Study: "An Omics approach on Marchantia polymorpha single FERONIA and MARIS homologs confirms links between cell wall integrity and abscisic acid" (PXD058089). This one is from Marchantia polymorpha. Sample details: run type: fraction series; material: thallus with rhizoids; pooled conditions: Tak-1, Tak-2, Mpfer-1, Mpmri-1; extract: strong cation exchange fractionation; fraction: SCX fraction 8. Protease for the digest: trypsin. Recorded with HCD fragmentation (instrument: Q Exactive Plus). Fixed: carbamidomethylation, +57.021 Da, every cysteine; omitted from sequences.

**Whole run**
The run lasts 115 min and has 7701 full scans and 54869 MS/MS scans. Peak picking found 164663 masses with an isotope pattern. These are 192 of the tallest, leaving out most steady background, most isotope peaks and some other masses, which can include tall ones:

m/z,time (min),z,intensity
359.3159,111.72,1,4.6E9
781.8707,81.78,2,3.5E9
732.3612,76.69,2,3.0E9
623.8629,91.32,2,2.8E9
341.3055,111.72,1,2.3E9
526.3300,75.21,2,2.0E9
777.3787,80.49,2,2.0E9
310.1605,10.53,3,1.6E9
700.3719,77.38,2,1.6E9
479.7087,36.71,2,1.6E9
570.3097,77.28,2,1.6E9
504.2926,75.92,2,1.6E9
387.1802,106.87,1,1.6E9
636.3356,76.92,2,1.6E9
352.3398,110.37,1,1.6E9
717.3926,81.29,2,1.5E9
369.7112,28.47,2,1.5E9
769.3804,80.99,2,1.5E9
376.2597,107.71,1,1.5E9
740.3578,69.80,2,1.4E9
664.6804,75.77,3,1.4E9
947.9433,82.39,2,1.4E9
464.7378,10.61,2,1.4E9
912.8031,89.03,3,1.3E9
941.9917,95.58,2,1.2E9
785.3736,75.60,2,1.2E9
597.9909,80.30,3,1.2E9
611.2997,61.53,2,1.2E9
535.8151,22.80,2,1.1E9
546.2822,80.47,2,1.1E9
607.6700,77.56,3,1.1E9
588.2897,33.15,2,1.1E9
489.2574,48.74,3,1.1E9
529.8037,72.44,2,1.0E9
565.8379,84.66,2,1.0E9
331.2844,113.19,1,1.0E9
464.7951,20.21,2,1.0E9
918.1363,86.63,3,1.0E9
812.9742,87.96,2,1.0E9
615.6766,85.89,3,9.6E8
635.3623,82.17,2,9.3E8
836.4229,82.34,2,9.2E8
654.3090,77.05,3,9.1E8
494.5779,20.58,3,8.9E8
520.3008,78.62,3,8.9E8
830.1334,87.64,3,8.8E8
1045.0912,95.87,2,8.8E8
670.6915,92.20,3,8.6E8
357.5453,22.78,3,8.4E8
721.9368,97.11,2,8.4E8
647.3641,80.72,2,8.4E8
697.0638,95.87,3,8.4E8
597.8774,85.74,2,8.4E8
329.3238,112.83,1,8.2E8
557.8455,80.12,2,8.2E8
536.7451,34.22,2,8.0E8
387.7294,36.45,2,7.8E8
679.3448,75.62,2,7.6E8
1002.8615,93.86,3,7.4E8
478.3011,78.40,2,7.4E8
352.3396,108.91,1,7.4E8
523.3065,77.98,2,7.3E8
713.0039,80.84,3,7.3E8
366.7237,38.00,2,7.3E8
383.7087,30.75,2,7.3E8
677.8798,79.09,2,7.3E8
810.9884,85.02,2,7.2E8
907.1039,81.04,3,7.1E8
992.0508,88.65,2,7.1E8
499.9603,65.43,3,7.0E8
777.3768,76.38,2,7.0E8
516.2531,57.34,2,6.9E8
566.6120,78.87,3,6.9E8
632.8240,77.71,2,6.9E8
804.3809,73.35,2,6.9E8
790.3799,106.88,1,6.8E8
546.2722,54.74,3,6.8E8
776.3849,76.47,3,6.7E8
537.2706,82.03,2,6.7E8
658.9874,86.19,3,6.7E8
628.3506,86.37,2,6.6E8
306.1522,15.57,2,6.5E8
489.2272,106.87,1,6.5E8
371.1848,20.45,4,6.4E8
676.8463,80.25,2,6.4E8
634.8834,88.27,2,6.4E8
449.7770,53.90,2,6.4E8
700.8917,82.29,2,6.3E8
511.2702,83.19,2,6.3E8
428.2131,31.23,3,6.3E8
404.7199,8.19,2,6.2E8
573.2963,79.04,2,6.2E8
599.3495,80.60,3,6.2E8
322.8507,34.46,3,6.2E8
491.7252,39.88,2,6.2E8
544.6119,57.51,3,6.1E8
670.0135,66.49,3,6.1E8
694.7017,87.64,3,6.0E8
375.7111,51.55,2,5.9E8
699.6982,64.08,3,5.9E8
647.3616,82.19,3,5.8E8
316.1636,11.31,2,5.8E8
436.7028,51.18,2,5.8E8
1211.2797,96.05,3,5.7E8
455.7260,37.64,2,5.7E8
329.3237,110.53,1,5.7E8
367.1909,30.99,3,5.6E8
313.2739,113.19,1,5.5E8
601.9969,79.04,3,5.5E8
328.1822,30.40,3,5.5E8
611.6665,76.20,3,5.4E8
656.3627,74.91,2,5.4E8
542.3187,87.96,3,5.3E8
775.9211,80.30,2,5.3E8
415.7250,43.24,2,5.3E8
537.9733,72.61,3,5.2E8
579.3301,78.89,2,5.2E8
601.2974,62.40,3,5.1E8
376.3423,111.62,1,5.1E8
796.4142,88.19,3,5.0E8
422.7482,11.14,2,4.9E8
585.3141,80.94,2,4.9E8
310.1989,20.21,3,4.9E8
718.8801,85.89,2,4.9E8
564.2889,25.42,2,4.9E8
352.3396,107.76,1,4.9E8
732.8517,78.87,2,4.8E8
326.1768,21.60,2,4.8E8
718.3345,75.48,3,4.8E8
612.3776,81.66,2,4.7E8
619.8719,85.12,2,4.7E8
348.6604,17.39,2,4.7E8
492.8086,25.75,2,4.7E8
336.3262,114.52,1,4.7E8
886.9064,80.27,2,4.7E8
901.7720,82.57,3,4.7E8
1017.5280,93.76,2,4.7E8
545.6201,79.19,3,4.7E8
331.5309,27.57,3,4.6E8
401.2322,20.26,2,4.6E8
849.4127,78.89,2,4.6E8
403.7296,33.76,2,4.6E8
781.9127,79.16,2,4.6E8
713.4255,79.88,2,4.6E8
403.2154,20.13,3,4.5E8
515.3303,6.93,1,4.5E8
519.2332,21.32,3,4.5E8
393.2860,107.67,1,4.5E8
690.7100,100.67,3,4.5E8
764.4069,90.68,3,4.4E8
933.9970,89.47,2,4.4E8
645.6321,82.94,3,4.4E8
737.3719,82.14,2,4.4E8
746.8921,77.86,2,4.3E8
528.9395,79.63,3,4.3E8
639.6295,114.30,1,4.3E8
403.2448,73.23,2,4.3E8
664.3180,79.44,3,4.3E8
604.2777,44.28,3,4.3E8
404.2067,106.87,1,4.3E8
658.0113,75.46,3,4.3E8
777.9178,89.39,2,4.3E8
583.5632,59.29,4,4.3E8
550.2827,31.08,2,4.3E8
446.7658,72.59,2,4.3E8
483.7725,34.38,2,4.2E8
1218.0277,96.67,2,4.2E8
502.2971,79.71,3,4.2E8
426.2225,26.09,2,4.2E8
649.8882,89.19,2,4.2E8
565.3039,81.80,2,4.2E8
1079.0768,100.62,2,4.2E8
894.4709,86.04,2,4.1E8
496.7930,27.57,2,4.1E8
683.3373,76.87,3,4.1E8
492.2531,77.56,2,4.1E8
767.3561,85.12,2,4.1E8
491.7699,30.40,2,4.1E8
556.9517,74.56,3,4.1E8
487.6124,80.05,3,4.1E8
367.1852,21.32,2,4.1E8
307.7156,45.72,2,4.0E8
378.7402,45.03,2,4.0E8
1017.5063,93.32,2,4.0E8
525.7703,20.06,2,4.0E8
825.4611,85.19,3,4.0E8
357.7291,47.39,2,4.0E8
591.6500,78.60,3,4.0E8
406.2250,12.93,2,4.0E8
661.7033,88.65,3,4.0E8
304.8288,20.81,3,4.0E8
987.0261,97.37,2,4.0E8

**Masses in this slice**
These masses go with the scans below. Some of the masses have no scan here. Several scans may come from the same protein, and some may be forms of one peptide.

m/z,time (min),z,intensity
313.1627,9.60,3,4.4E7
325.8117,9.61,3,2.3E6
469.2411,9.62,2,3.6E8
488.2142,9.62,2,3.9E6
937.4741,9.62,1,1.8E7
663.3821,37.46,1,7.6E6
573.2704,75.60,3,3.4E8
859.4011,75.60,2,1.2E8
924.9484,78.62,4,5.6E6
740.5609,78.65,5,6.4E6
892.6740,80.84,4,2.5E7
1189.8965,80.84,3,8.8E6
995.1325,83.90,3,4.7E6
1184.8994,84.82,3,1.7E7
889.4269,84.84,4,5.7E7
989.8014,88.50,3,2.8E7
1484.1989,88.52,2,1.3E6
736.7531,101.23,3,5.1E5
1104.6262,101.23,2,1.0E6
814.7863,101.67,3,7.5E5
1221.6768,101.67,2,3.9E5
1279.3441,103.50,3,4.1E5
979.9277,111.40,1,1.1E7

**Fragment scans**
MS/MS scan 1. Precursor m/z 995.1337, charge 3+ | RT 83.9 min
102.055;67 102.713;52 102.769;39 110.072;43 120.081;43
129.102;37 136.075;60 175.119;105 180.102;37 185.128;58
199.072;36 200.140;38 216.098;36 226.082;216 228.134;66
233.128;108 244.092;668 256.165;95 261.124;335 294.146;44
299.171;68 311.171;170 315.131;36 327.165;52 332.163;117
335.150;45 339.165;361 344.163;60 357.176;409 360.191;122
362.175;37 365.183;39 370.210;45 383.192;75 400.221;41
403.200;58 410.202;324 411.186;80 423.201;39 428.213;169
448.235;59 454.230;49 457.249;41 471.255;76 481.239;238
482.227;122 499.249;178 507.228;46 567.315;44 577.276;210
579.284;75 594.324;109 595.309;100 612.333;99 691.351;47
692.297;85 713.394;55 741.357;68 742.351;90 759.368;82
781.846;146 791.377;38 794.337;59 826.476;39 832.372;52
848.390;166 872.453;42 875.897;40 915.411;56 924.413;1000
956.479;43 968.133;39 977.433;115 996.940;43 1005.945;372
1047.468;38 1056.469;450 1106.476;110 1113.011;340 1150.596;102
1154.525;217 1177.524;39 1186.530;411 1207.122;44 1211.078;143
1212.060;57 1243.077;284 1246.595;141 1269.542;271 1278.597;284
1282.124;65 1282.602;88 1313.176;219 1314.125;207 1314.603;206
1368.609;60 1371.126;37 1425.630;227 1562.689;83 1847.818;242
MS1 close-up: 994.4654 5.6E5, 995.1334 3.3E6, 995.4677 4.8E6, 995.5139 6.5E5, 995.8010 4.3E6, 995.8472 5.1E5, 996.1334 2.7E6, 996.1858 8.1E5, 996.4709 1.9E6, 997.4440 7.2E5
Matches:
1. ENLAALM[+15.9949]ITYPSTHGVYEEGVDEICR (99%)
Source protein: Glycine cleavage system P protein (AXG93_1062s1130, A0A176W5Y8)
Explained peaks: 924.413 y16++, 244.092 b2, 1056.469 y18++, 1186.530 y20++, 357.176 b3, 1005.945 y17++, 339.165 b3-H2O, 1113.011 y19++, 261.124 internal YP, 410.202 b4-H2O, 1243.077 y21++, 1278.597 y22++, 1269.542 y10, 1847.818 y16, 481.239 b5-H2O, 1425.630 y12, 1154.525 y20-CH4SO++, 226.082 b2-H2O, 577.276 y4, 499.249 b5, 428.213 b4, 848.390 y7, 781.846 y13++, 1211.078 y21-CH4SO++, 1246.595 y22-CH4SO++, 482.227 b5-NH3, 332.163 internal ALM[+15.9949], 977.433 y8, 1106.476 y9, 594.324 b6-H2O, 233.128 internal YP-CO, 175.119 y1, 595.309 b6-NH3, 612.333 b6, 256.165 internal LAA, 692.297 y5, 1562.689 y13, 759.368 b7, 411.186 b4-NH3, 471.255 a5, 579.284 internal PSTHGV, 299.171 internal NLA, 741.357 b7-H2O, 102.055 a1, 228.134 internal NL, 136.075 imm. Y, 1368.609 y11, 344.163 internal M[+15.9949]IT-H2O, 448.235 y3, 185.128 internal LA, 403.200 internal AALM[+15.9949], 915.411 y16-H2O++, 832.372 y14++, 370.210 internal NLAA, 335.150 y2, 956.479 b9-NH3, 996.940 y17-H2O++, 110.072 imm. H, 872.453 b8, 400.221 a4, 423.201 internal PSTH, 1177.524 y20-H2O++, 791.377 y6, 1047.468 y18-H2O++, 200.140 internal NL-CO, 362.175 internal M[+15.9949]IT, 216.098 a2

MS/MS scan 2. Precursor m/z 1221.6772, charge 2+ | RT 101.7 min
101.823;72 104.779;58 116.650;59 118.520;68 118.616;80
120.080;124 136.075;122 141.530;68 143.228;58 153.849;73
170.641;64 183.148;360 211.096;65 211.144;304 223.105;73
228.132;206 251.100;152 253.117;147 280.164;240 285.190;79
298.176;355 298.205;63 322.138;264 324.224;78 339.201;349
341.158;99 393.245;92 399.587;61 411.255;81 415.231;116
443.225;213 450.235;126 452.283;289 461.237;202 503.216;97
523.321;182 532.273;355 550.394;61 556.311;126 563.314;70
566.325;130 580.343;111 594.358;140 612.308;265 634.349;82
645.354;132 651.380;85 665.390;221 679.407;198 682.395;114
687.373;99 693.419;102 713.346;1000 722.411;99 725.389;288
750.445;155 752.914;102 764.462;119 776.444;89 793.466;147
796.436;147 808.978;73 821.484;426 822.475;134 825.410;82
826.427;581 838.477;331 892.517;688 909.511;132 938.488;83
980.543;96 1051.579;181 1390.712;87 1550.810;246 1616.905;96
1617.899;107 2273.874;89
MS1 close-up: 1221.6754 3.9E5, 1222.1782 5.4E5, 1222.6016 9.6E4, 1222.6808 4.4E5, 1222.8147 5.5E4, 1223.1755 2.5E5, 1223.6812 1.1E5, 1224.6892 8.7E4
Matches:
1. VQPLGAIAAAPWGSALILPISYAY (90%)
Source protein: Glycine cleavage system P protein (AXG93_1062s1130, A0A176W5Y8)
Explained peaks: 713.346 y6, 892.517 b10, 826.427 y7, 821.484 b9, 532.273 internal PISYA, 298.176 internal PIS, 339.201 internal QPL, 452.283 internal PLGAI, 612.308 internal PWGSAL, 322.138 internal SYA, 1550.810 y14, 280.164 internal PIS-H2O, 228.132 b2, 461.237 internal PISY, 679.407 b7, 523.321 internal PLGAIA, 750.445 b8, 253.117 y2, 566.325 b6, 136.075 imm. Y, 1617.899 b17 isotope, 341.158 internal PWG, 1616.905 b17, 411.255 internal LPIS, 324.224 internal ILP

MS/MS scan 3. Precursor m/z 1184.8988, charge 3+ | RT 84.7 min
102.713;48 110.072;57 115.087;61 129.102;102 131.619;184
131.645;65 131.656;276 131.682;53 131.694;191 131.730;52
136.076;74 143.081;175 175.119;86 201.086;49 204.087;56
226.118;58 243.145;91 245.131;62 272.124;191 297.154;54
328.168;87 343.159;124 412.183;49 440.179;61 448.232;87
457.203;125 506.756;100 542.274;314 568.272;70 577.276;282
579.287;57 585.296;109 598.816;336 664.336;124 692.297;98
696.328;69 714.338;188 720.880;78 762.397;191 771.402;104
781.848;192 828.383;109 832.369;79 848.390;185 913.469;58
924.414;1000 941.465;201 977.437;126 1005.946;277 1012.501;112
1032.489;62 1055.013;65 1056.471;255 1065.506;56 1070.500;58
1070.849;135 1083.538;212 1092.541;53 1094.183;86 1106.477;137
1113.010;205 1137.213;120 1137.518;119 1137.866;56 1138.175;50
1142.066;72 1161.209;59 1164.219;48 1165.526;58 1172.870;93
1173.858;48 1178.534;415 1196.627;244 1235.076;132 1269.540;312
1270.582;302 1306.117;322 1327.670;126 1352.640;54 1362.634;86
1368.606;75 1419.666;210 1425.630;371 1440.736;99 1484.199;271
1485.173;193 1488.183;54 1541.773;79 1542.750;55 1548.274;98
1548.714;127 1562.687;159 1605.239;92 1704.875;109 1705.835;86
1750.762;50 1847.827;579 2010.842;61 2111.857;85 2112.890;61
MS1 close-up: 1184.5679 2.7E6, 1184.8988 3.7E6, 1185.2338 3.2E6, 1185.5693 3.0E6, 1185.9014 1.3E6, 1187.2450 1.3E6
Matches:
1. AAEANKENLAALMITYPSTHGVYEEGVDEICR at M+1 (99%)
Source protein: Glycine cleavage system P protein (AXG93_1062s1130, A0A176W5Y8)
Explained peaks: 924.414 y16++, 1847.827 y16, 1178.534 y20++, 1425.630 y12, 598.816 b12++, 1306.117 y23++, 542.274 b11++, 1269.540 y10, 1270.582 y22++, 577.276 y4, 1005.946 y17++, 1484.199 y26++, 1056.471 y18++, 1196.627 b12, 1083.538 b11, 1419.666 y25++, 1113.010 y19++, 941.465 b9, 781.848 y13++, 762.397 b15-H2O++, 272.124 b3, 714.338 b7, 848.390 y7, 143.081 b2, 1562.687 y13, 1106.477 y9, 1235.076 y21++, 977.437 y8, 1327.670 b13, 457.203 b5, 664.336 b13++, 343.159 b4, 1012.501 b10, 1704.875 b16, 585.296 b6, 828.383 b8, 771.402 b15++, 506.756 b10++, 1440.736 b14, 692.297 y5, 243.145 internal NK, 448.232 y3, 175.119 y1, 1094.183 y29+++, 1362.634 y24++, 832.369 y14++, 720.880 b14++, 1368.606 y11, 136.076 imm. Y, 1142.066 b22++, 568.272 b6-NH3, 696.328 b7-H2O, 1055.013 b20-H2O++, 245.131 internal LM, 440.179 b5-NH3, 115.087 a2, 913.469 a9, 579.287 internal PSTHGV, 110.072 imm. H, 1352.640 b25++, 1092.541 b21++, 1750.762 y15, 201.086 internal AE

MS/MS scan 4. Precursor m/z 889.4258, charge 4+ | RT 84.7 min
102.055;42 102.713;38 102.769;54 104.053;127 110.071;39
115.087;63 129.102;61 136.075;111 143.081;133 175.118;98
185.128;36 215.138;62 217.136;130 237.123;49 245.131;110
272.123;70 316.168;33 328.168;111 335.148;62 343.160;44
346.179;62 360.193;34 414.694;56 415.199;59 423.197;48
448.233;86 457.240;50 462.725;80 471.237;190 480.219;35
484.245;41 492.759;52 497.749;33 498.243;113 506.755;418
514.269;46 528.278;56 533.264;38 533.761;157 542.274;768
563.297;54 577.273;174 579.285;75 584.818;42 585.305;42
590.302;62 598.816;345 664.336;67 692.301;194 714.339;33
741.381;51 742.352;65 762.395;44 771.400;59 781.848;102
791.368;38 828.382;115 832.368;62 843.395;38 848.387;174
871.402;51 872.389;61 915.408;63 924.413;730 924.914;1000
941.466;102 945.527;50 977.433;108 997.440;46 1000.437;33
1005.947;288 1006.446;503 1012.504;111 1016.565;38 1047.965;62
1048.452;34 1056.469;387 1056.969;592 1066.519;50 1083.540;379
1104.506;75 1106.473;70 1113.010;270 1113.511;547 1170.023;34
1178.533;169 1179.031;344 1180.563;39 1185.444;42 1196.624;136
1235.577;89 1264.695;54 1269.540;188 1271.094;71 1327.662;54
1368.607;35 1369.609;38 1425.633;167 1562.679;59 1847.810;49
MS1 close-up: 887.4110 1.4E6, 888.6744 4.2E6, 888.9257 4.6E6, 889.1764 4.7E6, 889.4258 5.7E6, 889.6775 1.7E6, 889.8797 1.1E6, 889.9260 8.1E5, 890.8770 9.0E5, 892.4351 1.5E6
Matches:
1. AAEANKENLAALMITYPSTHGVYEEGVDEICR at M+3 (99%)
Source protein: Glycine cleavage system P protein (AXG93_1062s1130, A0A176W5Y8)
Explained peaks: 924.914 y16++ isotope, 542.274 b11++, 924.413 y16++, 1056.969 y18++ isotope, 1113.511 y19++ isotope, 1006.446 y17++ isotope, 506.755 b10++, 1056.469 y18++, 1083.540 b11, 598.816 b12++, 1179.031 y20++ isotope, 1005.947 y17++, 1113.010 y19++, 692.301 y5, 471.237 b9++, 1269.540 y10, 848.387 y7, 577.273 y4, 1178.533 y20++, 1425.633 y12, 533.761 b11-NH3++, 1196.624 b12, 143.081 b2, 217.136 internal LM-CO, 104.053 imm. M, 828.382 b8, 498.243 b10-NH3++, 328.168 internal MIT-H2O, 1012.504 b10, 136.075 imm. Y, 245.131 internal LM, 977.433 y8, 941.466 b9, 781.848 y13++, 175.118 y1, 448.233 y3, 462.725 b9-NH3++, 1104.506 y19-NH3++, 579.285 internal PSTHGV, 272.123 b3, 1106.473 y9, 664.336 b13++, 915.408 y16-H2O++, 115.087 a2, 215.138 internal IT, 832.368 y14++, 346.179 internal MIT, 590.302 b12-NH3++, 335.148 y2, 1562.679 y13, 415.199 b8++ isotope, 771.400 b15++, 414.694 b8++, 1327.662 b13, 1066.519 b11-NH3, 1847.810 y16, 423.197 internal PSTH, 997.440 y17-NH3++, 343.160 b4, 762.395 b15-H2O++, 102.055 imm. E, 110.071 imm. H, 1369.609 y11 isotope, 533.264 b11-H2O++, 791.368 y6, 185.128 internal LA, 1368.607 y11, 480.219 y8-H2O++, 1170.023 y20-NH3++, 497.749 b10-H2O++, 714.339 b7, 316.168 internal ALM

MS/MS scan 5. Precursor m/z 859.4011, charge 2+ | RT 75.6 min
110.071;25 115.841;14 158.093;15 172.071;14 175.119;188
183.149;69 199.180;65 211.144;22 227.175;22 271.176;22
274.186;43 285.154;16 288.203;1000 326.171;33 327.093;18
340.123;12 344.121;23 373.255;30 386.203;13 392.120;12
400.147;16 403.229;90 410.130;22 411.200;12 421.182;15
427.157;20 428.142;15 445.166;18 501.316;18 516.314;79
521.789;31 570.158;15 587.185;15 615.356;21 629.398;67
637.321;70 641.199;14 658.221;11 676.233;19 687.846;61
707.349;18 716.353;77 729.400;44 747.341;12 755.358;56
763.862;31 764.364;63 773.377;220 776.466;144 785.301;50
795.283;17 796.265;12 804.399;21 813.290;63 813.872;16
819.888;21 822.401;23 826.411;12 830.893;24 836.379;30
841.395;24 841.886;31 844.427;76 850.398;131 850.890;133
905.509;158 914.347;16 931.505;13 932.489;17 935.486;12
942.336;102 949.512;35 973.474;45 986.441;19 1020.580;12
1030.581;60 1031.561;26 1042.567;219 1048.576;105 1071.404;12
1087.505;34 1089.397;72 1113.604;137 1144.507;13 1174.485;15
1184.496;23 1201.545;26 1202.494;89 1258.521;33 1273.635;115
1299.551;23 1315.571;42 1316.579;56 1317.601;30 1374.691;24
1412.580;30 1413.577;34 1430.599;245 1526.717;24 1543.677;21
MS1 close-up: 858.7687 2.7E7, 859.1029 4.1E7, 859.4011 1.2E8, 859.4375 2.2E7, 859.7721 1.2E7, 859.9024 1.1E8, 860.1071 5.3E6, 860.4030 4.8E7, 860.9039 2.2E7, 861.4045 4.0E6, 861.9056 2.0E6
Matches:
1. GDNGTCAHEFIIDLR (99%)
Source protein: Glycine cleavage system P protein (AXG93_1062s1130, A0A176W5Y8)
Explained peaks: 288.203 y2, 1430.599 b13, 773.377 y13++, 1042.567 y8, 175.119 y1, 905.509 y7, 776.466 y6, 1113.604 y9, 850.890 prec-NH3++, 850.398 prec-H2O++, 1273.635 y10, 942.336 b9, 403.229 y3, 1202.494 b11, 516.314 y4, 716.353 y12++, 1089.397 b10, 637.321 y10++, 629.398 y5, 199.180 internal II-CO, 764.364 y13-H2O++, 813.290 b8, 687.846 y11++, 1316.579 b12 isotope, 785.301 a8, 1315.571 b12, 1413.577 b13-NH3, 521.789 y8++, 1412.580 b13-H2O, 110.071 imm. H, 1374.691 y11, 830.893 y14++, 344.121 b4, 271.176 y2-NH3, 227.175 internal II, 1543.677 b14, 427.157 b5-H2O, 676.233 b7, 445.166 b5, 327.093 b4-NH3, 707.349 y12-H2O++, 795.283 b8-H2O, 914.347 a9, 158.093 y1-NH3, 428.142 b5-NH3, 587.185 b6-H2O, 172.071 internal NG, 386.203 y3-NH3, 796.265 b8-NH3, 1071.404 b10-H2O, 658.221 b7-H2O

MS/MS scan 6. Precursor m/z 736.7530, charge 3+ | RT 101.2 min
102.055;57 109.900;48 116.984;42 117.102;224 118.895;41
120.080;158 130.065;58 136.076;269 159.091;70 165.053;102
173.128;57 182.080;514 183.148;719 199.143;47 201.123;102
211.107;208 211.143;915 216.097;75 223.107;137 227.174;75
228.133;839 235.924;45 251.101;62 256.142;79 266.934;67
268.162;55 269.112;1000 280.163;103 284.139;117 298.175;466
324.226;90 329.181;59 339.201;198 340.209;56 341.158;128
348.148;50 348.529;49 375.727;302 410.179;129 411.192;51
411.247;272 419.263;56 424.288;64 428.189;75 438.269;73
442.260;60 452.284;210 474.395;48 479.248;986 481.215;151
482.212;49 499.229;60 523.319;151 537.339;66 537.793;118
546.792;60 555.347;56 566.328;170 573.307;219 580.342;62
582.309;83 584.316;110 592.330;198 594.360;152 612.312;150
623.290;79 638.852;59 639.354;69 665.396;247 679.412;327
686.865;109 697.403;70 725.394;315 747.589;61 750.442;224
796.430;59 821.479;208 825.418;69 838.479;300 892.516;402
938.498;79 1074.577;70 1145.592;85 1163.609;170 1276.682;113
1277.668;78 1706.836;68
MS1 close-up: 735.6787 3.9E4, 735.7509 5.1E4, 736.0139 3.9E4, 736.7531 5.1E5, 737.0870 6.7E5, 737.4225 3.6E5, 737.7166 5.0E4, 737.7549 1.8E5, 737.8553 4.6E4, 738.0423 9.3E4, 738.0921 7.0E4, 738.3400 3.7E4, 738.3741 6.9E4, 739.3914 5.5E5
Relative to scan 2, this peptide measures about 234.10 Da lighter. Shared peaks include that scan's b2, b6, b7, b8, b9 and b10. Moved by the same mass: that scan's y6 to 479.248 (y4 here), y7 to 592.330 (y5 here).
Matches:
1. VQPLGAIAAAPWGSALILPISY (99%)
Source protein: Glycine cleavage system P protein (AXG93_1062s1130, A0A176W5Y8)
Explained peaks: 269.112 y2, 479.248 y4, 228.133 b2, 182.080 y1, 298.175 internal PIS, 892.516 b10, 679.412 b7, 136.076 imm. Y, 750.442 b8, 452.284 internal PLGAI, 821.479 b9, 211.107 b2-NH3, 339.201 internal QPL, 592.330 y5, 566.328 b6, 523.319 internal PLGAIA, 612.312 internal PWGSAL, 341.158 internal PWG, 280.163 internal PIS-H2O, 324.226 internal ILP, 216.097 internal GSA, 428.189 internal PWGS, 438.269 b4, 159.091 imm. W, 251.101 y2-H2O, 499.229 internal PWGSA, 329.181 internal GSAL

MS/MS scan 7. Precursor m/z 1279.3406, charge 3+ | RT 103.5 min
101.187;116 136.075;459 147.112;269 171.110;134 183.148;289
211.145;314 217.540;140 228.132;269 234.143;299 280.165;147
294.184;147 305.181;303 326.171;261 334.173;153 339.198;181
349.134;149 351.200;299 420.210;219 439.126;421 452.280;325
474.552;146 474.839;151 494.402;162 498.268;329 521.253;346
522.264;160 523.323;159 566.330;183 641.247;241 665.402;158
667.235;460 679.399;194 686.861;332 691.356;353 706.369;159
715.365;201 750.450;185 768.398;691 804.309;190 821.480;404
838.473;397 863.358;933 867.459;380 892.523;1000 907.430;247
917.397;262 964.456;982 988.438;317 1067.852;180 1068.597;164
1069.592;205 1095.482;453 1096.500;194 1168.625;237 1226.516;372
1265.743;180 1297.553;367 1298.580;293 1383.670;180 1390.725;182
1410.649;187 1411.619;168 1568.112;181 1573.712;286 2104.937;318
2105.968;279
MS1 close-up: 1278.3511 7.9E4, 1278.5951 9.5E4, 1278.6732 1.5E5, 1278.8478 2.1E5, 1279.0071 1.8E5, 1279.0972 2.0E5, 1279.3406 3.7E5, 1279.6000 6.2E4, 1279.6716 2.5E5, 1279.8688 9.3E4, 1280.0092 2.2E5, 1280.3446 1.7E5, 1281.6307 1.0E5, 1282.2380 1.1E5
Matches:
1. VQPLGAIAAAPWGSALILPISYAYIAMMGSEGLTDASK at M+2 (99%)
Source protein: Glycine cleavage system P protein (AXG93_1062s1130, A0A176W5Y8)
Explained peaks: 892.523 b10, 964.456 y10, 136.075 imm. Y, 1095.482 y11, 821.480 b9, 1226.516 y12, 1297.553 y13, 691.356 y7, 521.253 y5, 452.280 internal PLGAI, 2104.937 y20, 305.181 y3, 234.143 y2, 1573.712 y15, 147.112 y1, 228.132 b2, 907.430 y9, 420.210 y4, 679.399 b7, 1410.649 y14, 750.450 b8, 566.330 b6, 1390.725 b15, 339.198 internal QPL, 523.323 internal PLGAIA

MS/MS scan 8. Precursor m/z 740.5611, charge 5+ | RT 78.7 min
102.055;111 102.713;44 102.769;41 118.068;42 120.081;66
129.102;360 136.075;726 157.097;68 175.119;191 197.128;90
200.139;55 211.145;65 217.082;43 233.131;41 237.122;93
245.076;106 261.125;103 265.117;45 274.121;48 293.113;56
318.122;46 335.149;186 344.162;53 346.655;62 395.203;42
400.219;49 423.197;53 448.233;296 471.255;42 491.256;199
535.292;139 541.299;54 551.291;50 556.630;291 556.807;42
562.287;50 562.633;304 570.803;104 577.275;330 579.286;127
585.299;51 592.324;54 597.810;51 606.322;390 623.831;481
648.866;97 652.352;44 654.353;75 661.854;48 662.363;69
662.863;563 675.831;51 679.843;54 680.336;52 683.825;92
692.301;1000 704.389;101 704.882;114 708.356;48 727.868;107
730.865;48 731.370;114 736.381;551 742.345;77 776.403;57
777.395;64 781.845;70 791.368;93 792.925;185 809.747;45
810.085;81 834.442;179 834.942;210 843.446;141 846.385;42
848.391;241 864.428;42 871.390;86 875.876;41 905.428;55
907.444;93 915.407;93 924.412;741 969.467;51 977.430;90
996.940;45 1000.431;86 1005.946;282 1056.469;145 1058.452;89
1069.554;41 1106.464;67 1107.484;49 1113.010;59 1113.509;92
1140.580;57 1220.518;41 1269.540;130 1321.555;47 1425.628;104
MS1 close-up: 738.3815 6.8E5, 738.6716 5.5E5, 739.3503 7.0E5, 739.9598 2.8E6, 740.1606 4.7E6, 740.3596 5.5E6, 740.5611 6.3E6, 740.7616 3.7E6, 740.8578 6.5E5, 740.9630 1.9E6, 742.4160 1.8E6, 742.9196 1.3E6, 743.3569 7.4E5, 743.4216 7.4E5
Matches:
1. KAAEANKENLAALM[+15.9949]ITYPSTHGVYEEGVDEICR at M+3 (99%)
Source protein: Glycine cleavage system P protein (AXG93_1062s1130, A0A176W5Y8)
Explained peaks: 692.301 y5, 924.412 y16++, 136.075 imm. Y, 662.863 b13++, 736.381 b14++, 606.322 b12++, 129.102 internal GV-CO, 577.275 y4, 562.633 b16+++, 448.233 y3, 1005.946 y17++, 848.391 y7, 834.942 b16-H2O++ isotope, 491.256 b14+++, 175.119 y1, 335.149 y2, 792.925 b15++, 834.442 b16-H2O++, 1056.469 y18++, 843.446 b16++, 1269.540 y10, 579.286 internal PSTHGV, 102.055 imm. E, 727.868 b14-NH3++, 245.076 internal DE, 570.803 b11++, 1425.628 y12, 261.125 internal LM[+15.9949], 915.407 y16-H2O++, 791.368 y6, 237.122 internal TY-CO, 1113.509 y19++ isotope, 977.430 y8, 810.085 b23+++ isotope, 742.345 y19+++, 654.353 b13-NH3++, 781.845 y13++, 157.097 internal GV, 346.655 y5++, 1113.010 y19++, 293.113 internal YE, 200.139 b2, 423.197 internal PSTH, 597.810 b12-NH3++, 585.299 b6, 562.287 b11-NH3++, 400.219 b4, 274.121 internal IC, 318.122 y2-NH3, 265.117 internal TY, 809.747 b23+++, 996.940 y17-H2O++, 217.082 internal DE-CO, 395.203 internal THGV, 471.255 b5, 233.131 internal LM[+15.9949]-CO, 1069.554 b10

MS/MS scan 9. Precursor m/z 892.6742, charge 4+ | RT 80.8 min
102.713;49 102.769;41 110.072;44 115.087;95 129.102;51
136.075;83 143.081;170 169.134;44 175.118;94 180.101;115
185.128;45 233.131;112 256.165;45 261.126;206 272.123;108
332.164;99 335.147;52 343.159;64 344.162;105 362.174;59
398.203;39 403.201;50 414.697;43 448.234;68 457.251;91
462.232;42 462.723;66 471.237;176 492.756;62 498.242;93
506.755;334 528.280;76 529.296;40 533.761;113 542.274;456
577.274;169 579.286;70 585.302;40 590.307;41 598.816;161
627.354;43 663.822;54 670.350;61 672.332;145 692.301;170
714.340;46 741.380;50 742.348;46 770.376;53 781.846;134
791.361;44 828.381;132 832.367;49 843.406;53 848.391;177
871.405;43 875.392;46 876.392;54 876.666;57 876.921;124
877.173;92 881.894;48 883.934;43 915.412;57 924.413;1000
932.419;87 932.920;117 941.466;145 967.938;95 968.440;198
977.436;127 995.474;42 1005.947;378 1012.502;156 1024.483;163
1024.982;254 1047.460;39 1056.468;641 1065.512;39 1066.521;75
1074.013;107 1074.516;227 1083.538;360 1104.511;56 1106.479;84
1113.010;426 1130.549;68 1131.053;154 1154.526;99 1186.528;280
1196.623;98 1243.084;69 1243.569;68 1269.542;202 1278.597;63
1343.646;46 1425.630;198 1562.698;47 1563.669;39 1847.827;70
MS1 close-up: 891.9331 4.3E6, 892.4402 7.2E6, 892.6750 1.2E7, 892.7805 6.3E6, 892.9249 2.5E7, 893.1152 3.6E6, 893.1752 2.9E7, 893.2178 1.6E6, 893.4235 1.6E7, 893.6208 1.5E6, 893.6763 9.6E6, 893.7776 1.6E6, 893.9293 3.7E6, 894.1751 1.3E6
Relative to scan 1, this peptide measures about 584.29 Da heavier. The peaks in common include that scan's y16, y16++, y17++, y18++, y19++, y20++, y21++ and y22++. Shifted by that mass: scan 1's b2 to 828.381 (b8 here), b3 to 941.466 (b9 here), b4 to 1012.502 (b10 here), b5 to 1083.538 (b11 here), b6 to 1196.623 (b12 here).
Matches:
1. AAEANKENLAALM[+15.9949]ITYPSTHGVYEEGVDEICR (99%)
Source protein: Glycine cleavage system P protein (AXG93_1062s1130, A0A176W5Y8)
Explained peaks: 924.413 y16++, 1056.468 y18++, 542.274 b11++, 1113.010 y19++, 1005.947 y17++, 1083.538 b11, 506.755 b10++, 1186.528 y20++, 261.126 internal LM[+15.9949], 1269.542 y10, 1425.630 y12, 848.391 y7, 471.237 b9++, 692.301 y5, 143.081 b2, 577.274 y4, 598.816 b12++, 1012.502 b10, 672.332 b13++, 941.466 b9, 781.846 y13++, 828.381 b8, 977.436 y8, 533.761 b11-NH3++, 233.131 internal LM[+15.9949]-CO, 272.123 b3, 344.162 internal M[+15.9949]IT-H2O, 332.164 internal ALM[+15.9949], 1154.526 y20-CH4SO++, 1196.623 b12, 115.087 a2, 175.118 y1, 498.242 b10-NH3++, 1106.479 y9, 136.075 imm. Y, 1066.521 b11-NH3, 579.286 internal PSTHGV, 1847.827 y16, 1243.084 y21++, 448.234 y3, 462.723 b9-NH3++, 343.159 b4, 1278.597 y22++, 362.174 internal M[+15.9949]IT, 915.412 y16-H2O++, 663.822 b13-NH3++, 335.147 y2, 403.201 internal AALM[+15.9949], 832.367 y14++, 1562.698 y13, 1343.646 b13, 742.348 y19+++, 714.340 b7, 256.165 internal LAA, 185.128 internal LA, 791.361 y6, 110.072 imm. H, 414.697 b8++, 462.232 b9-H2O++, 995.474 b10-NH3, 590.307 b12-NH3++, 585.302 b6, 1047.460 y18-H2O++

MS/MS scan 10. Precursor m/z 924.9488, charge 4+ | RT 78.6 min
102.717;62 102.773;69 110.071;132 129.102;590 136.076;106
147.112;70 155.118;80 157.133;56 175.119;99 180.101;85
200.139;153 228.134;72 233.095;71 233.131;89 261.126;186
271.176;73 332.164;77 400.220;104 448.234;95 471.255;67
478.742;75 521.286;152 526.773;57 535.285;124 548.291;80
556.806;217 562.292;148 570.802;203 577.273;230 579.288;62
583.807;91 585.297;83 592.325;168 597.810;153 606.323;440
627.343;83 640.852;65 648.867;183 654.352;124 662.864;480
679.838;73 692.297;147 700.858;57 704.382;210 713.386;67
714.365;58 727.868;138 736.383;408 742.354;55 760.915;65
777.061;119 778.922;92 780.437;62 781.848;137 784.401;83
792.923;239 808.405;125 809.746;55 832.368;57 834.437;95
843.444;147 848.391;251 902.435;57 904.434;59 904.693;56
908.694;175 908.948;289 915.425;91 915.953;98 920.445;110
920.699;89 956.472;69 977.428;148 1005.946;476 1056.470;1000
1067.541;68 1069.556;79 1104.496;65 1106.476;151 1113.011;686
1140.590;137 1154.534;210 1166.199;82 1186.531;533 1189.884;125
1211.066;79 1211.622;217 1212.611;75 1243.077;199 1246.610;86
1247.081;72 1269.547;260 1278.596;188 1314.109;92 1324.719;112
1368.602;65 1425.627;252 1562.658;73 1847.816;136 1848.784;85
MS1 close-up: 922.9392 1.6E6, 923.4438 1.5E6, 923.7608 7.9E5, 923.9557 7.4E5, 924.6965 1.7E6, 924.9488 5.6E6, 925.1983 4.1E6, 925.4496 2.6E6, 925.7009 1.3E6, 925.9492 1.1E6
Matches:
1. KAAEANKENLAALM[+15.9949]ITYPSTHGVYEEGVDEICR at M+1 (99%)
Source protein: Glycine cleavage system P protein (AXG93_1062s1130, A0A176W5Y8)
Explained peaks: 1056.470 y18++, 1113.011 y19++, 1186.531 y20++, 662.864 b13++, 1005.946 y17++, 606.323 b12++, 736.383 b14++, 908.948 prec-CH4SO++++ isotope, 1269.547 y10, 1425.627 y12, 848.391 y7, 792.923 b15++, 577.273 y4, 1211.622 b12, 1154.534 y20-CH4SO++, 570.802 b11++, 1243.077 y21++, 1278.596 y22++, 261.126 internal LM[+15.9949], 908.694 prec-CH4SO++++, 597.810 b12-NH3++, 200.139 b2, 1106.476 y9, 562.292 b11-NH3++, 977.428 y8, 692.297 y5, 843.444 b16++, 727.868 b14-NH3++, 781.848 y13++, 1140.590 b11, 1847.816 y16, 110.071 imm. H, 1189.884 y32+++, 535.285 b10++, 654.352 b13-NH3++, 1324.719 b13, 920.445 prec-NH3++++, 136.076 imm. Y, 400.220 b4, 175.119 y1, 448.234 y3, 834.437 b16-H2O++, 1314.109 y23++, 233.131 internal LM[+15.9949]-CO, 920.699 prec-NH3++++ isotope, 585.297 b6, 784.401 b15-NH3++, 1166.199 y31+++, 1069.556 b10, 1211.066 y21-CH4SO++, 332.164 internal ALM[+15.9949], 478.742 b9++, 271.176 b3, 228.134 internal NL, 956.472 b9, 1067.541 b20++, 471.255 b5, 713.386 b7, 1104.496 y19-NH3++, 1368.602 y11, 579.288 internal PSTHGV, 526.773 b10-NH3++, 832.368 y14++, 742.354 y19+++, 809.746 b23+++

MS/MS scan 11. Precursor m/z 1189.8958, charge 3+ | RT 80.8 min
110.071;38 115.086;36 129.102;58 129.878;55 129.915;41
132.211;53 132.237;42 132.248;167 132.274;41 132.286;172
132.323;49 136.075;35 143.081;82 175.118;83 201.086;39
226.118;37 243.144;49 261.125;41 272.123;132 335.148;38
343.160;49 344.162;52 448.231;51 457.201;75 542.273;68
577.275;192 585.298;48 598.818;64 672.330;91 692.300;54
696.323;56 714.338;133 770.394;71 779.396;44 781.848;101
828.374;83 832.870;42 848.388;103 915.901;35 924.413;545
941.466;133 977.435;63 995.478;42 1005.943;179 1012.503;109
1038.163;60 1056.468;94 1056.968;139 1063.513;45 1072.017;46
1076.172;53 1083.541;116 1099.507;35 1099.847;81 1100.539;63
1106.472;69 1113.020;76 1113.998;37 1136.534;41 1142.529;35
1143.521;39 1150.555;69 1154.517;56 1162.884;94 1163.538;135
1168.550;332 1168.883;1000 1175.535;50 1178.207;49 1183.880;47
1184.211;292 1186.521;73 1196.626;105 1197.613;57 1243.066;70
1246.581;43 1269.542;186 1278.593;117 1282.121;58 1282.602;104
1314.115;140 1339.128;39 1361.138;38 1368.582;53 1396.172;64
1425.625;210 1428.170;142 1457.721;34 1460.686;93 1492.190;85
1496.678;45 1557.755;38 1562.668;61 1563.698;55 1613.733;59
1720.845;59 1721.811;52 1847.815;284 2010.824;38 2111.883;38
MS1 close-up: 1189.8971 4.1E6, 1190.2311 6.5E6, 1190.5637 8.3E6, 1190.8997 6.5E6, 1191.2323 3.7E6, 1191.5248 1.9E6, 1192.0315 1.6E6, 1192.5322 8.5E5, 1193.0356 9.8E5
Same neutral mass as scan 9, in a different charge state and at about the same time. Recurring here: that scan's y16, y16++, y17++, y18++, y19++, y20++, y21++ and y22++.
Matches:
1. AAEANKENLAALM[+15.9949]ITYPSTHGVYEEGVDEICR (99%)
Source protein: Glycine cleavage system P protein (AXG93_1062s1130, A0A176W5Y8)
Explained peaks: 924.413 y16++, 1184.211 prec-NH3+++, 1847.815 y16, 1425.625 y12, 577.275 y4, 1269.542 y10, 1005.943 y17++, 1314.115 y23++, 1056.968 y18++ isotope, 714.338 b7, 941.466 b9, 272.123 b3, 1278.593 y22++, 1083.541 b11, 1012.503 b10, 1196.626 b12, 848.388 y7, 781.848 y13++, 1056.468 y18++, 672.330 b13++, 1492.190 y26++, 175.118 y1, 828.374 b8, 143.081 b2, 1113.020 y19++, 457.201 b5, 1186.521 y20++, 770.394 b15-H2O++, 1243.066 y21++, 1106.472 y9, 542.273 b11++, 598.818 b12++, 1100.539 b21++, 977.435 y8, 1562.668 y13, 1720.845 b16, 696.323 b7-H2O, 692.300 y5, 448.231 y3, 343.160 b4, 243.144 internal NK, 585.298 b6, 1183.880 prec-H2O+++, 1072.017 b20++, 1063.513 b20-NH3++, 779.396 b15++, 1246.581 y22-CH4SO++, 995.478 b10-NH3, 261.125 internal LM[+15.9949], 201.086 internal AE, 110.071 imm. H, 335.148 y2, 115.086 a2, 136.075 imm. Y, 915.901 y16-NH3++, 1142.529 y30+++

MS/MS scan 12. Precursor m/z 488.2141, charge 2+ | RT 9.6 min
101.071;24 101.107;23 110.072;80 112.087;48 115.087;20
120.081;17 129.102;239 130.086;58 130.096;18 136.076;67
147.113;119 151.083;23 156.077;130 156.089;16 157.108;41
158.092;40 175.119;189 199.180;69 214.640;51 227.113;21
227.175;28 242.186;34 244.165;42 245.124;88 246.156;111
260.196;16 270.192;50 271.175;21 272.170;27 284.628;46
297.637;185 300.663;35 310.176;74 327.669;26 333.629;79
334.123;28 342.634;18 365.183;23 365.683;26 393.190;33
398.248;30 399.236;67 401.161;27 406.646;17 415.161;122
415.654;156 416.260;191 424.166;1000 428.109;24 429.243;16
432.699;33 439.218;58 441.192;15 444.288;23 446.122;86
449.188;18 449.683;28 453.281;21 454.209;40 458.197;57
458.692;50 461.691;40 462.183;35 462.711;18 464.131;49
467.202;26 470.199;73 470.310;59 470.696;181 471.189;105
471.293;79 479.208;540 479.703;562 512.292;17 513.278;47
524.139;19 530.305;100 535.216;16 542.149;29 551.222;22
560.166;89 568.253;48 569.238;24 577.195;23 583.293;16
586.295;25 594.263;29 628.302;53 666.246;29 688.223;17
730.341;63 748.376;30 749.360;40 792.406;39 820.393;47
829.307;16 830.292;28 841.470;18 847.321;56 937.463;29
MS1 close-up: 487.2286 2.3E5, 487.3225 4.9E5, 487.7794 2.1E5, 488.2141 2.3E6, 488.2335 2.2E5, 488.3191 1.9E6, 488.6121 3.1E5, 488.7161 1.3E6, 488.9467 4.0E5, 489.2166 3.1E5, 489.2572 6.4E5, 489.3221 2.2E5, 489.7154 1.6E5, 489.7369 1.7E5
Matches:
1. RLENDYK and a calcium ion in place of two protons (+37.947 Da), position not fixed by the fragments (90%)
Source protein: Glycine cleavage system P protein (AXG93_1062s1130, A0A176W5Y8)
Explained peaks: 479.703 prec-NH3++, 479.208 prec-H2O++, 129.102 y1-H2O, 415.161 b6++, 147.113 y1, 560.166 y4-NH3, 446.122 y3-NH3, 333.629 b5++, 310.176 y2, 399.236 b3, 136.076 imm. Y, 130.086 y1-NH3, 270.192 b2, 112.087 imm. R-NH3, 513.278 b4, 666.246 b5, 401.161 y6-H2O++, 101.107 imm. K, 577.195 y4, 406.646 b6-NH3++, 688.223 y5-H2O, 829.307 b6

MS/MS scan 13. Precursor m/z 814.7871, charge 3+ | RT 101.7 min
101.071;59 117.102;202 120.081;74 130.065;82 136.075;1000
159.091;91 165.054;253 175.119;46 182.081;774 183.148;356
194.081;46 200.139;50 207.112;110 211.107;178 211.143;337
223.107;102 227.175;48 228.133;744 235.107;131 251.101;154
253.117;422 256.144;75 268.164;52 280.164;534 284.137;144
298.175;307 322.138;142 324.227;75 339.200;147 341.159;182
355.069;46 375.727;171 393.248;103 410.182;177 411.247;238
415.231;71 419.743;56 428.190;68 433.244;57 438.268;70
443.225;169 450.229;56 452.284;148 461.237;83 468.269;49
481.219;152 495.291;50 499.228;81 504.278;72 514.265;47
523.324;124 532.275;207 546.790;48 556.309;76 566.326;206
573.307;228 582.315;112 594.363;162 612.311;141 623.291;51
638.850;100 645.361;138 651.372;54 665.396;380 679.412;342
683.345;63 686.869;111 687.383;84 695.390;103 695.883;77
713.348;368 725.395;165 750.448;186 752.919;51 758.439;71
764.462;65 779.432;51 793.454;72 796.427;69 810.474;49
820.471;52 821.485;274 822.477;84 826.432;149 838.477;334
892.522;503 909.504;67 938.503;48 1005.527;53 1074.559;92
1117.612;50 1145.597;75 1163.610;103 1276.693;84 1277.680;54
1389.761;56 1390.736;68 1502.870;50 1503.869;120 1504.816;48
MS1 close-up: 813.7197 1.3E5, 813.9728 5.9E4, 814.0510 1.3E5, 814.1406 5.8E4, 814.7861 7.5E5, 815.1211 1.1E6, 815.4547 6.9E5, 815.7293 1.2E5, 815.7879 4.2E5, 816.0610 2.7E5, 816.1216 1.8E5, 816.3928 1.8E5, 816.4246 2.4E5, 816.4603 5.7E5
Same neutral mass as scan 2, at another charge and at about the same time. Recurring here: that scan's b6, b7, b8, b9, b10, y2, y6 and y7.
Matches:
1. VQPLGAIAAAPWGSALILPISYAY (99%)
Source protein: Glycine cleavage system P protein (AXG93_1062s1130, A0A176W5Y8)
Explained peaks: 136.075 imm. Y, 182.081 y1, 228.133 b2, 280.164 internal PIS-H2O, 892.522 b10, 253.117 y2, 713.348 y6, 679.412 b7, 298.175 internal PIS, 821.485 b9, 532.275 internal PISYA, 566.326 b6, 750.448 b8, 341.159 internal PWG, 211.107 b2-NH3, 826.432 y7, 452.284 internal PLGAI, 339.200 internal QPL, 322.138 internal SYA, 612.311 internal PWGSAL, 235.107 y2-H2O, 523.324 internal PLGAIA, 159.091 imm. W, 461.237 internal PISY, 499.228 internal PWGSA, 324.227 internal ILP, 438.268 b4, 1390.736 b15, 428.190 internal PWGS, 101.071 imm. Q, 268.164 internal PLG, 495.291 b5, 200.139 a2

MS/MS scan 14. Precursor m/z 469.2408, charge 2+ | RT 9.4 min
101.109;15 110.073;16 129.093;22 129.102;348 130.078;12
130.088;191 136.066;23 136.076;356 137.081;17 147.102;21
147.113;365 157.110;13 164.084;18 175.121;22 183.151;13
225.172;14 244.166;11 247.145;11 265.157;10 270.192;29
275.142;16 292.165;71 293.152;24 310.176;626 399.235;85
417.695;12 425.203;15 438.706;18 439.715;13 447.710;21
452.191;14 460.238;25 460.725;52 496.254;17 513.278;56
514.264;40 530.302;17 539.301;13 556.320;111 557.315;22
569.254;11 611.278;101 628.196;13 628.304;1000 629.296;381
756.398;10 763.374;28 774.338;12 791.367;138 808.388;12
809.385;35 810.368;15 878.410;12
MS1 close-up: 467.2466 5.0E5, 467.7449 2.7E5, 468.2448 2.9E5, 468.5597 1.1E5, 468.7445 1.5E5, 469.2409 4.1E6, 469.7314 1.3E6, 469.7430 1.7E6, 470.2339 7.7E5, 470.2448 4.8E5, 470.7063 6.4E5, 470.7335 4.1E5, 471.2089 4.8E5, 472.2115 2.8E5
Relative to scan 12, this peptide measures about 37.95 Da lighter. Recurring here: scan 12's b2, b3, b4, y1 and y2. Shifted by that mass: scan 12's b5 to 628.304, b6 to 791.367.
Matches:
1. RLENDYK (99%)
Source protein: Glycine cleavage system P protein (AXG93_1062s1130, A0A176W5Y8)
Explained peaks: 628.304 b5, 310.176 y2, 147.113 y1, 136.076 imm. Y, 129.102 y1-H2O, 130.088 y1-NH3, 791.367 b6, 611.278 b5-NH3, 399.235 b3, 292.165 y2-H2O, 513.278 b4, 460.725 prec-NH3++, 270.192 b2, 763.374 a6, 460.238 prec-H2O++, 293.152 y2-NH3, 496.254 b4-NH3, 137.081 imm. Y isotope, 425.203 y3, 774.338 b6-NH3

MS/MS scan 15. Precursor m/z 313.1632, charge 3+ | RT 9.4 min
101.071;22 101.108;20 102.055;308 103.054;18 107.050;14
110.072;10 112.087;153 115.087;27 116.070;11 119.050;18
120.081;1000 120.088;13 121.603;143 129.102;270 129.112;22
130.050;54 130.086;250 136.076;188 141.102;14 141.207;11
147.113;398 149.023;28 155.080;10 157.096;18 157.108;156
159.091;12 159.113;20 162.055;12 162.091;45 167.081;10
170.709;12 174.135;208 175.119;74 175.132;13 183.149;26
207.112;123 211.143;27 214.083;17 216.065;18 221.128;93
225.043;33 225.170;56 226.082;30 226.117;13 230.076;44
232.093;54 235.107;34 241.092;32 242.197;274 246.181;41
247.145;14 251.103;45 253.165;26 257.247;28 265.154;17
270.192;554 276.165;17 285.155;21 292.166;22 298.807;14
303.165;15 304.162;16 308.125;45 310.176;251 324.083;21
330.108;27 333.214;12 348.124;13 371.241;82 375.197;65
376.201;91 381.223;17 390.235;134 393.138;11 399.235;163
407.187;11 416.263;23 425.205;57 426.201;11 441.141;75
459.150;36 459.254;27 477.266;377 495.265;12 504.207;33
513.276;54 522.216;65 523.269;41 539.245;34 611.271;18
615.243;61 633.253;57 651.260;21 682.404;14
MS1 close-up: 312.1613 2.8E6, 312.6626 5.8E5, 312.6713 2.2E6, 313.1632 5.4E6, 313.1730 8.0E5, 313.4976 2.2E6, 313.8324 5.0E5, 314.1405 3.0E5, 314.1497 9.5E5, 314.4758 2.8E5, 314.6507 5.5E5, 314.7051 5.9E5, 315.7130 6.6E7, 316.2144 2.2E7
Same neutral mass as scan 14, at another charge and at about the same time. Recurring here: scan 14's b2, b3, b4, y1, y2 and y3.
Matches:
1. RLENDYK (99%)
Source protein: Glycine cleavage system P protein (AXG93_1062s1130, A0A176W5Y8)
Explained peaks: 270.192 b2, 147.113 y1, 102.055 imm. E, 242.197 a2, 129.102 y1-H2O, 310.176 y2, 130.086 y1-NH3, 136.076 imm. Y, 399.235 b3, 112.087 imm. R-NH3, 371.241 a3, 522.216 y4-NH3, 425.205 y3, 513.276 b4, 539.245 y4, 253.165 b2-NH3, 129.112 a1, 292.166 y2-H2O, 651.260 y5-NH3, 101.108 imm. K, 381.223 b3-H2O, 495.265 b4-H2O, 393.138 internal NDY

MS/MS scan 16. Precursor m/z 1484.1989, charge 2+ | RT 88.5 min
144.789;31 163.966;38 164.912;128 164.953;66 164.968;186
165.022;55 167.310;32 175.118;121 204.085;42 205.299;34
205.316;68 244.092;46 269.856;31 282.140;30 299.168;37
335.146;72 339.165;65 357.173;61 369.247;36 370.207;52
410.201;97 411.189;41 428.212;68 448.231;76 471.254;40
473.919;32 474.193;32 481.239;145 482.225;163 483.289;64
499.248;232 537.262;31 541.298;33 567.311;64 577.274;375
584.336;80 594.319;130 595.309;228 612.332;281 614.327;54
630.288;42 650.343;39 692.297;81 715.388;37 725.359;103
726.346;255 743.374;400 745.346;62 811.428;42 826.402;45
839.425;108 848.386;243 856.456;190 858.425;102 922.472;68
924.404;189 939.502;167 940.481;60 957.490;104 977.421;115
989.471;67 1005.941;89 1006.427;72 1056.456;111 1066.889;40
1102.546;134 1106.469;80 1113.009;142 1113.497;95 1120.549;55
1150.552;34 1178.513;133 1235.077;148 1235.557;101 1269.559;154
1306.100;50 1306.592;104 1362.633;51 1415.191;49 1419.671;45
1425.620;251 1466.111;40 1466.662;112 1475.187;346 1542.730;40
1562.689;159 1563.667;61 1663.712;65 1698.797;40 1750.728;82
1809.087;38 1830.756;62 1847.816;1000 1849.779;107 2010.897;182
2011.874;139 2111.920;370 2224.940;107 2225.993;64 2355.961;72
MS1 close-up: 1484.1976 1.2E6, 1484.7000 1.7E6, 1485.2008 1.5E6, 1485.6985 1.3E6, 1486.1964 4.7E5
Compared with scan 1, the neutral mass is about 16.00 Da lighter. The peaks in common include that scan's y9, y12, y13, y16, y16++, y17++, y18++ and y19++. Moved by the same mass, divided by the ion's charge: that scan's b7 to 743.374, b8 to 856.456, y20++ to 1178.513, y21++ to 1235.077.
Matches:
1. ENLAALMITYPSTHGVYEEGVDEICR (99%)
Source protein: Glycine cleavage system P protein (AXG93_1062s1130, A0A176W5Y8)
Explained peaks: 1847.816 y16, 743.374 b7, 577.274 y4, 2111.920 y18, 1475.187 prec-H2O++, 612.332 b6, 726.346 b7-NH3, 1425.620 y12, 848.386 y7, 499.248 b5, 595.309 b6-NH3, 856.456 b8, 924.404 y16++, 2010.897 y17, 939.502 b9-H2O, 482.225 b5-NH3, 1562.689 y13, 1235.077 y21++, 481.239 b5-H2O, 1113.009 y19++, 1102.546 b10-H2O, 1178.513 y20++, 594.319 b6-H2O, 175.118 y1, 977.421 y8, 1056.456 y18++, 839.425 b8-NH3, 957.490 b9, 1306.592 y23++ isotope, 725.359 b7-H2O, 410.201 b4-H2O, 1005.941 y17++, 1750.728 y15, 692.297 y5, 584.336 a6, 1106.469 y9, 448.231 y3, 335.146 y2, 428.212 b4, 339.165 b3-H2O, 1663.712 y14, 1830.756 y16-NH3, 357.173 b3, 940.481 b9-NH3, 1120.549 b10, 370.207 internal NLAA, 1362.633 y24++, 1306.100 y23++, 244.092 b2, 1419.671 y25++, 411.189 b4-NH3, 471.254 a5, 1542.730 b14, 299.168 internal NLA, 369.247 internal LAAL

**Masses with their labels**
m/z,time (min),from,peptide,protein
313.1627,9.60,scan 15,RLENDYK,Glycine cleavage system P protein (A0A176W5Y8)
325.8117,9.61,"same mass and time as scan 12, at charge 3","RLENDYK plus a calcium ion in place of two protons (+37.947 Da), site not determined",Glycine cleavage system P protein (A0A176W5Y8)
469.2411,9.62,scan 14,RLENDYK,Glycine cleavage system P protein (A0A176W5Y8)
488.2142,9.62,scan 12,RLENDYK with a calcium ion in place of two protons (+37.947 Da); the site is not settled,Glycine cleavage system P protein (A0A176W5Y8)
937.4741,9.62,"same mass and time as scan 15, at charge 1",RLENDYK,Glycine cleavage system P protein (A0A176W5Y8)
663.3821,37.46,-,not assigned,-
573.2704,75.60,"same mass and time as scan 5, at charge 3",GDNGTCAHEFIIDLR,Glycine cleavage system P protein (A0A176W5Y8)
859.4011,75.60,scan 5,GDNGTCAHEFIIDLR,Glycine cleavage system P protein (A0A176W5Y8)
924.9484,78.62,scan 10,KAAEANKENLAALM[+15.9949]ITYPSTHGVYEEGVDEICR at M+1,Glycine cleavage system P protein (A0A176W5Y8)
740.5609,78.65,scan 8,KAAEANKENLAALM[+15.9949]ITYPSTHGVYEEGVDEICR at M+3,Glycine cleavage system P protein (A0A176W5Y8)
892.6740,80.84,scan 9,AAEANKENLAALM[+15.9949]ITYPSTHGVYEEGVDEICR,Glycine cleavage system P protein (A0A176W5Y8)
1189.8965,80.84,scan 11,AAEANKENLAALM[+15.9949]ITYPSTHGVYEEGVDEICR,Glycine cleavage system P protein (A0A176W5Y8)
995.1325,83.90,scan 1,ENLAALM[+15.9949]ITYPSTHGVYEEGVDEICR,Glycine cleavage system P protein (A0A176W5Y8)
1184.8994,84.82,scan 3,AAEANKENLAALMITYPSTHGVYEEGVDEICR at M+1,Glycine cleavage system P protein (A0A176W5Y8)
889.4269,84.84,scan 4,AAEANKENLAALMITYPSTHGVYEEGVDEICR at M+3,Glycine cleavage system P protein (A0A176W5Y8)
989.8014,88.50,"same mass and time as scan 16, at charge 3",ENLAALMITYPSTHGVYEEGVDEICR,Glycine cleavage system P protein (A0A176W5Y8)
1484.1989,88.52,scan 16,ENLAALMITYPSTHGVYEEGVDEICR,Glycine cleavage system P protein (A0A176W5Y8)
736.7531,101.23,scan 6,VQPLGAIAAAPWGSALILPISY,Glycine cleavage system P protein (A0A176W5Y8)
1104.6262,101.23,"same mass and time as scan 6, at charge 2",VQPLGAIAAAPWGSALILPISY,Glycine cleavage system P protein (A0A176W5Y8)
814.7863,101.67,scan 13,VQPLGAIAAAPWGSALILPISYAY,Glycine cleavage system P protein (A0A176W5Y8)
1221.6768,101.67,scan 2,VQPLGAIAAAPWGSALILPISYAY,Glycine cleavage system P protein (A0A176W5Y8)
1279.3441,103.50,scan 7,VQPLGAIAAAPWGSALILPISYAYIAMMGSEGLTDASK at M+2,Glycine cleavage system P protein (A0A176W5Y8)
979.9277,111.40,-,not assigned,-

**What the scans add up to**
- Scans 1, 2, 3, 4, 5, 6, 7, 8, 9, 10, 11, 12, 13, 14, 15 and 16: 8 peptides of Glycine cleavage system P protein (AXG93_1062s1130, A0A176W5Y8). These scans cover residues 709-741, 823-860, 872-878 and 883-897 of its 1043 residues.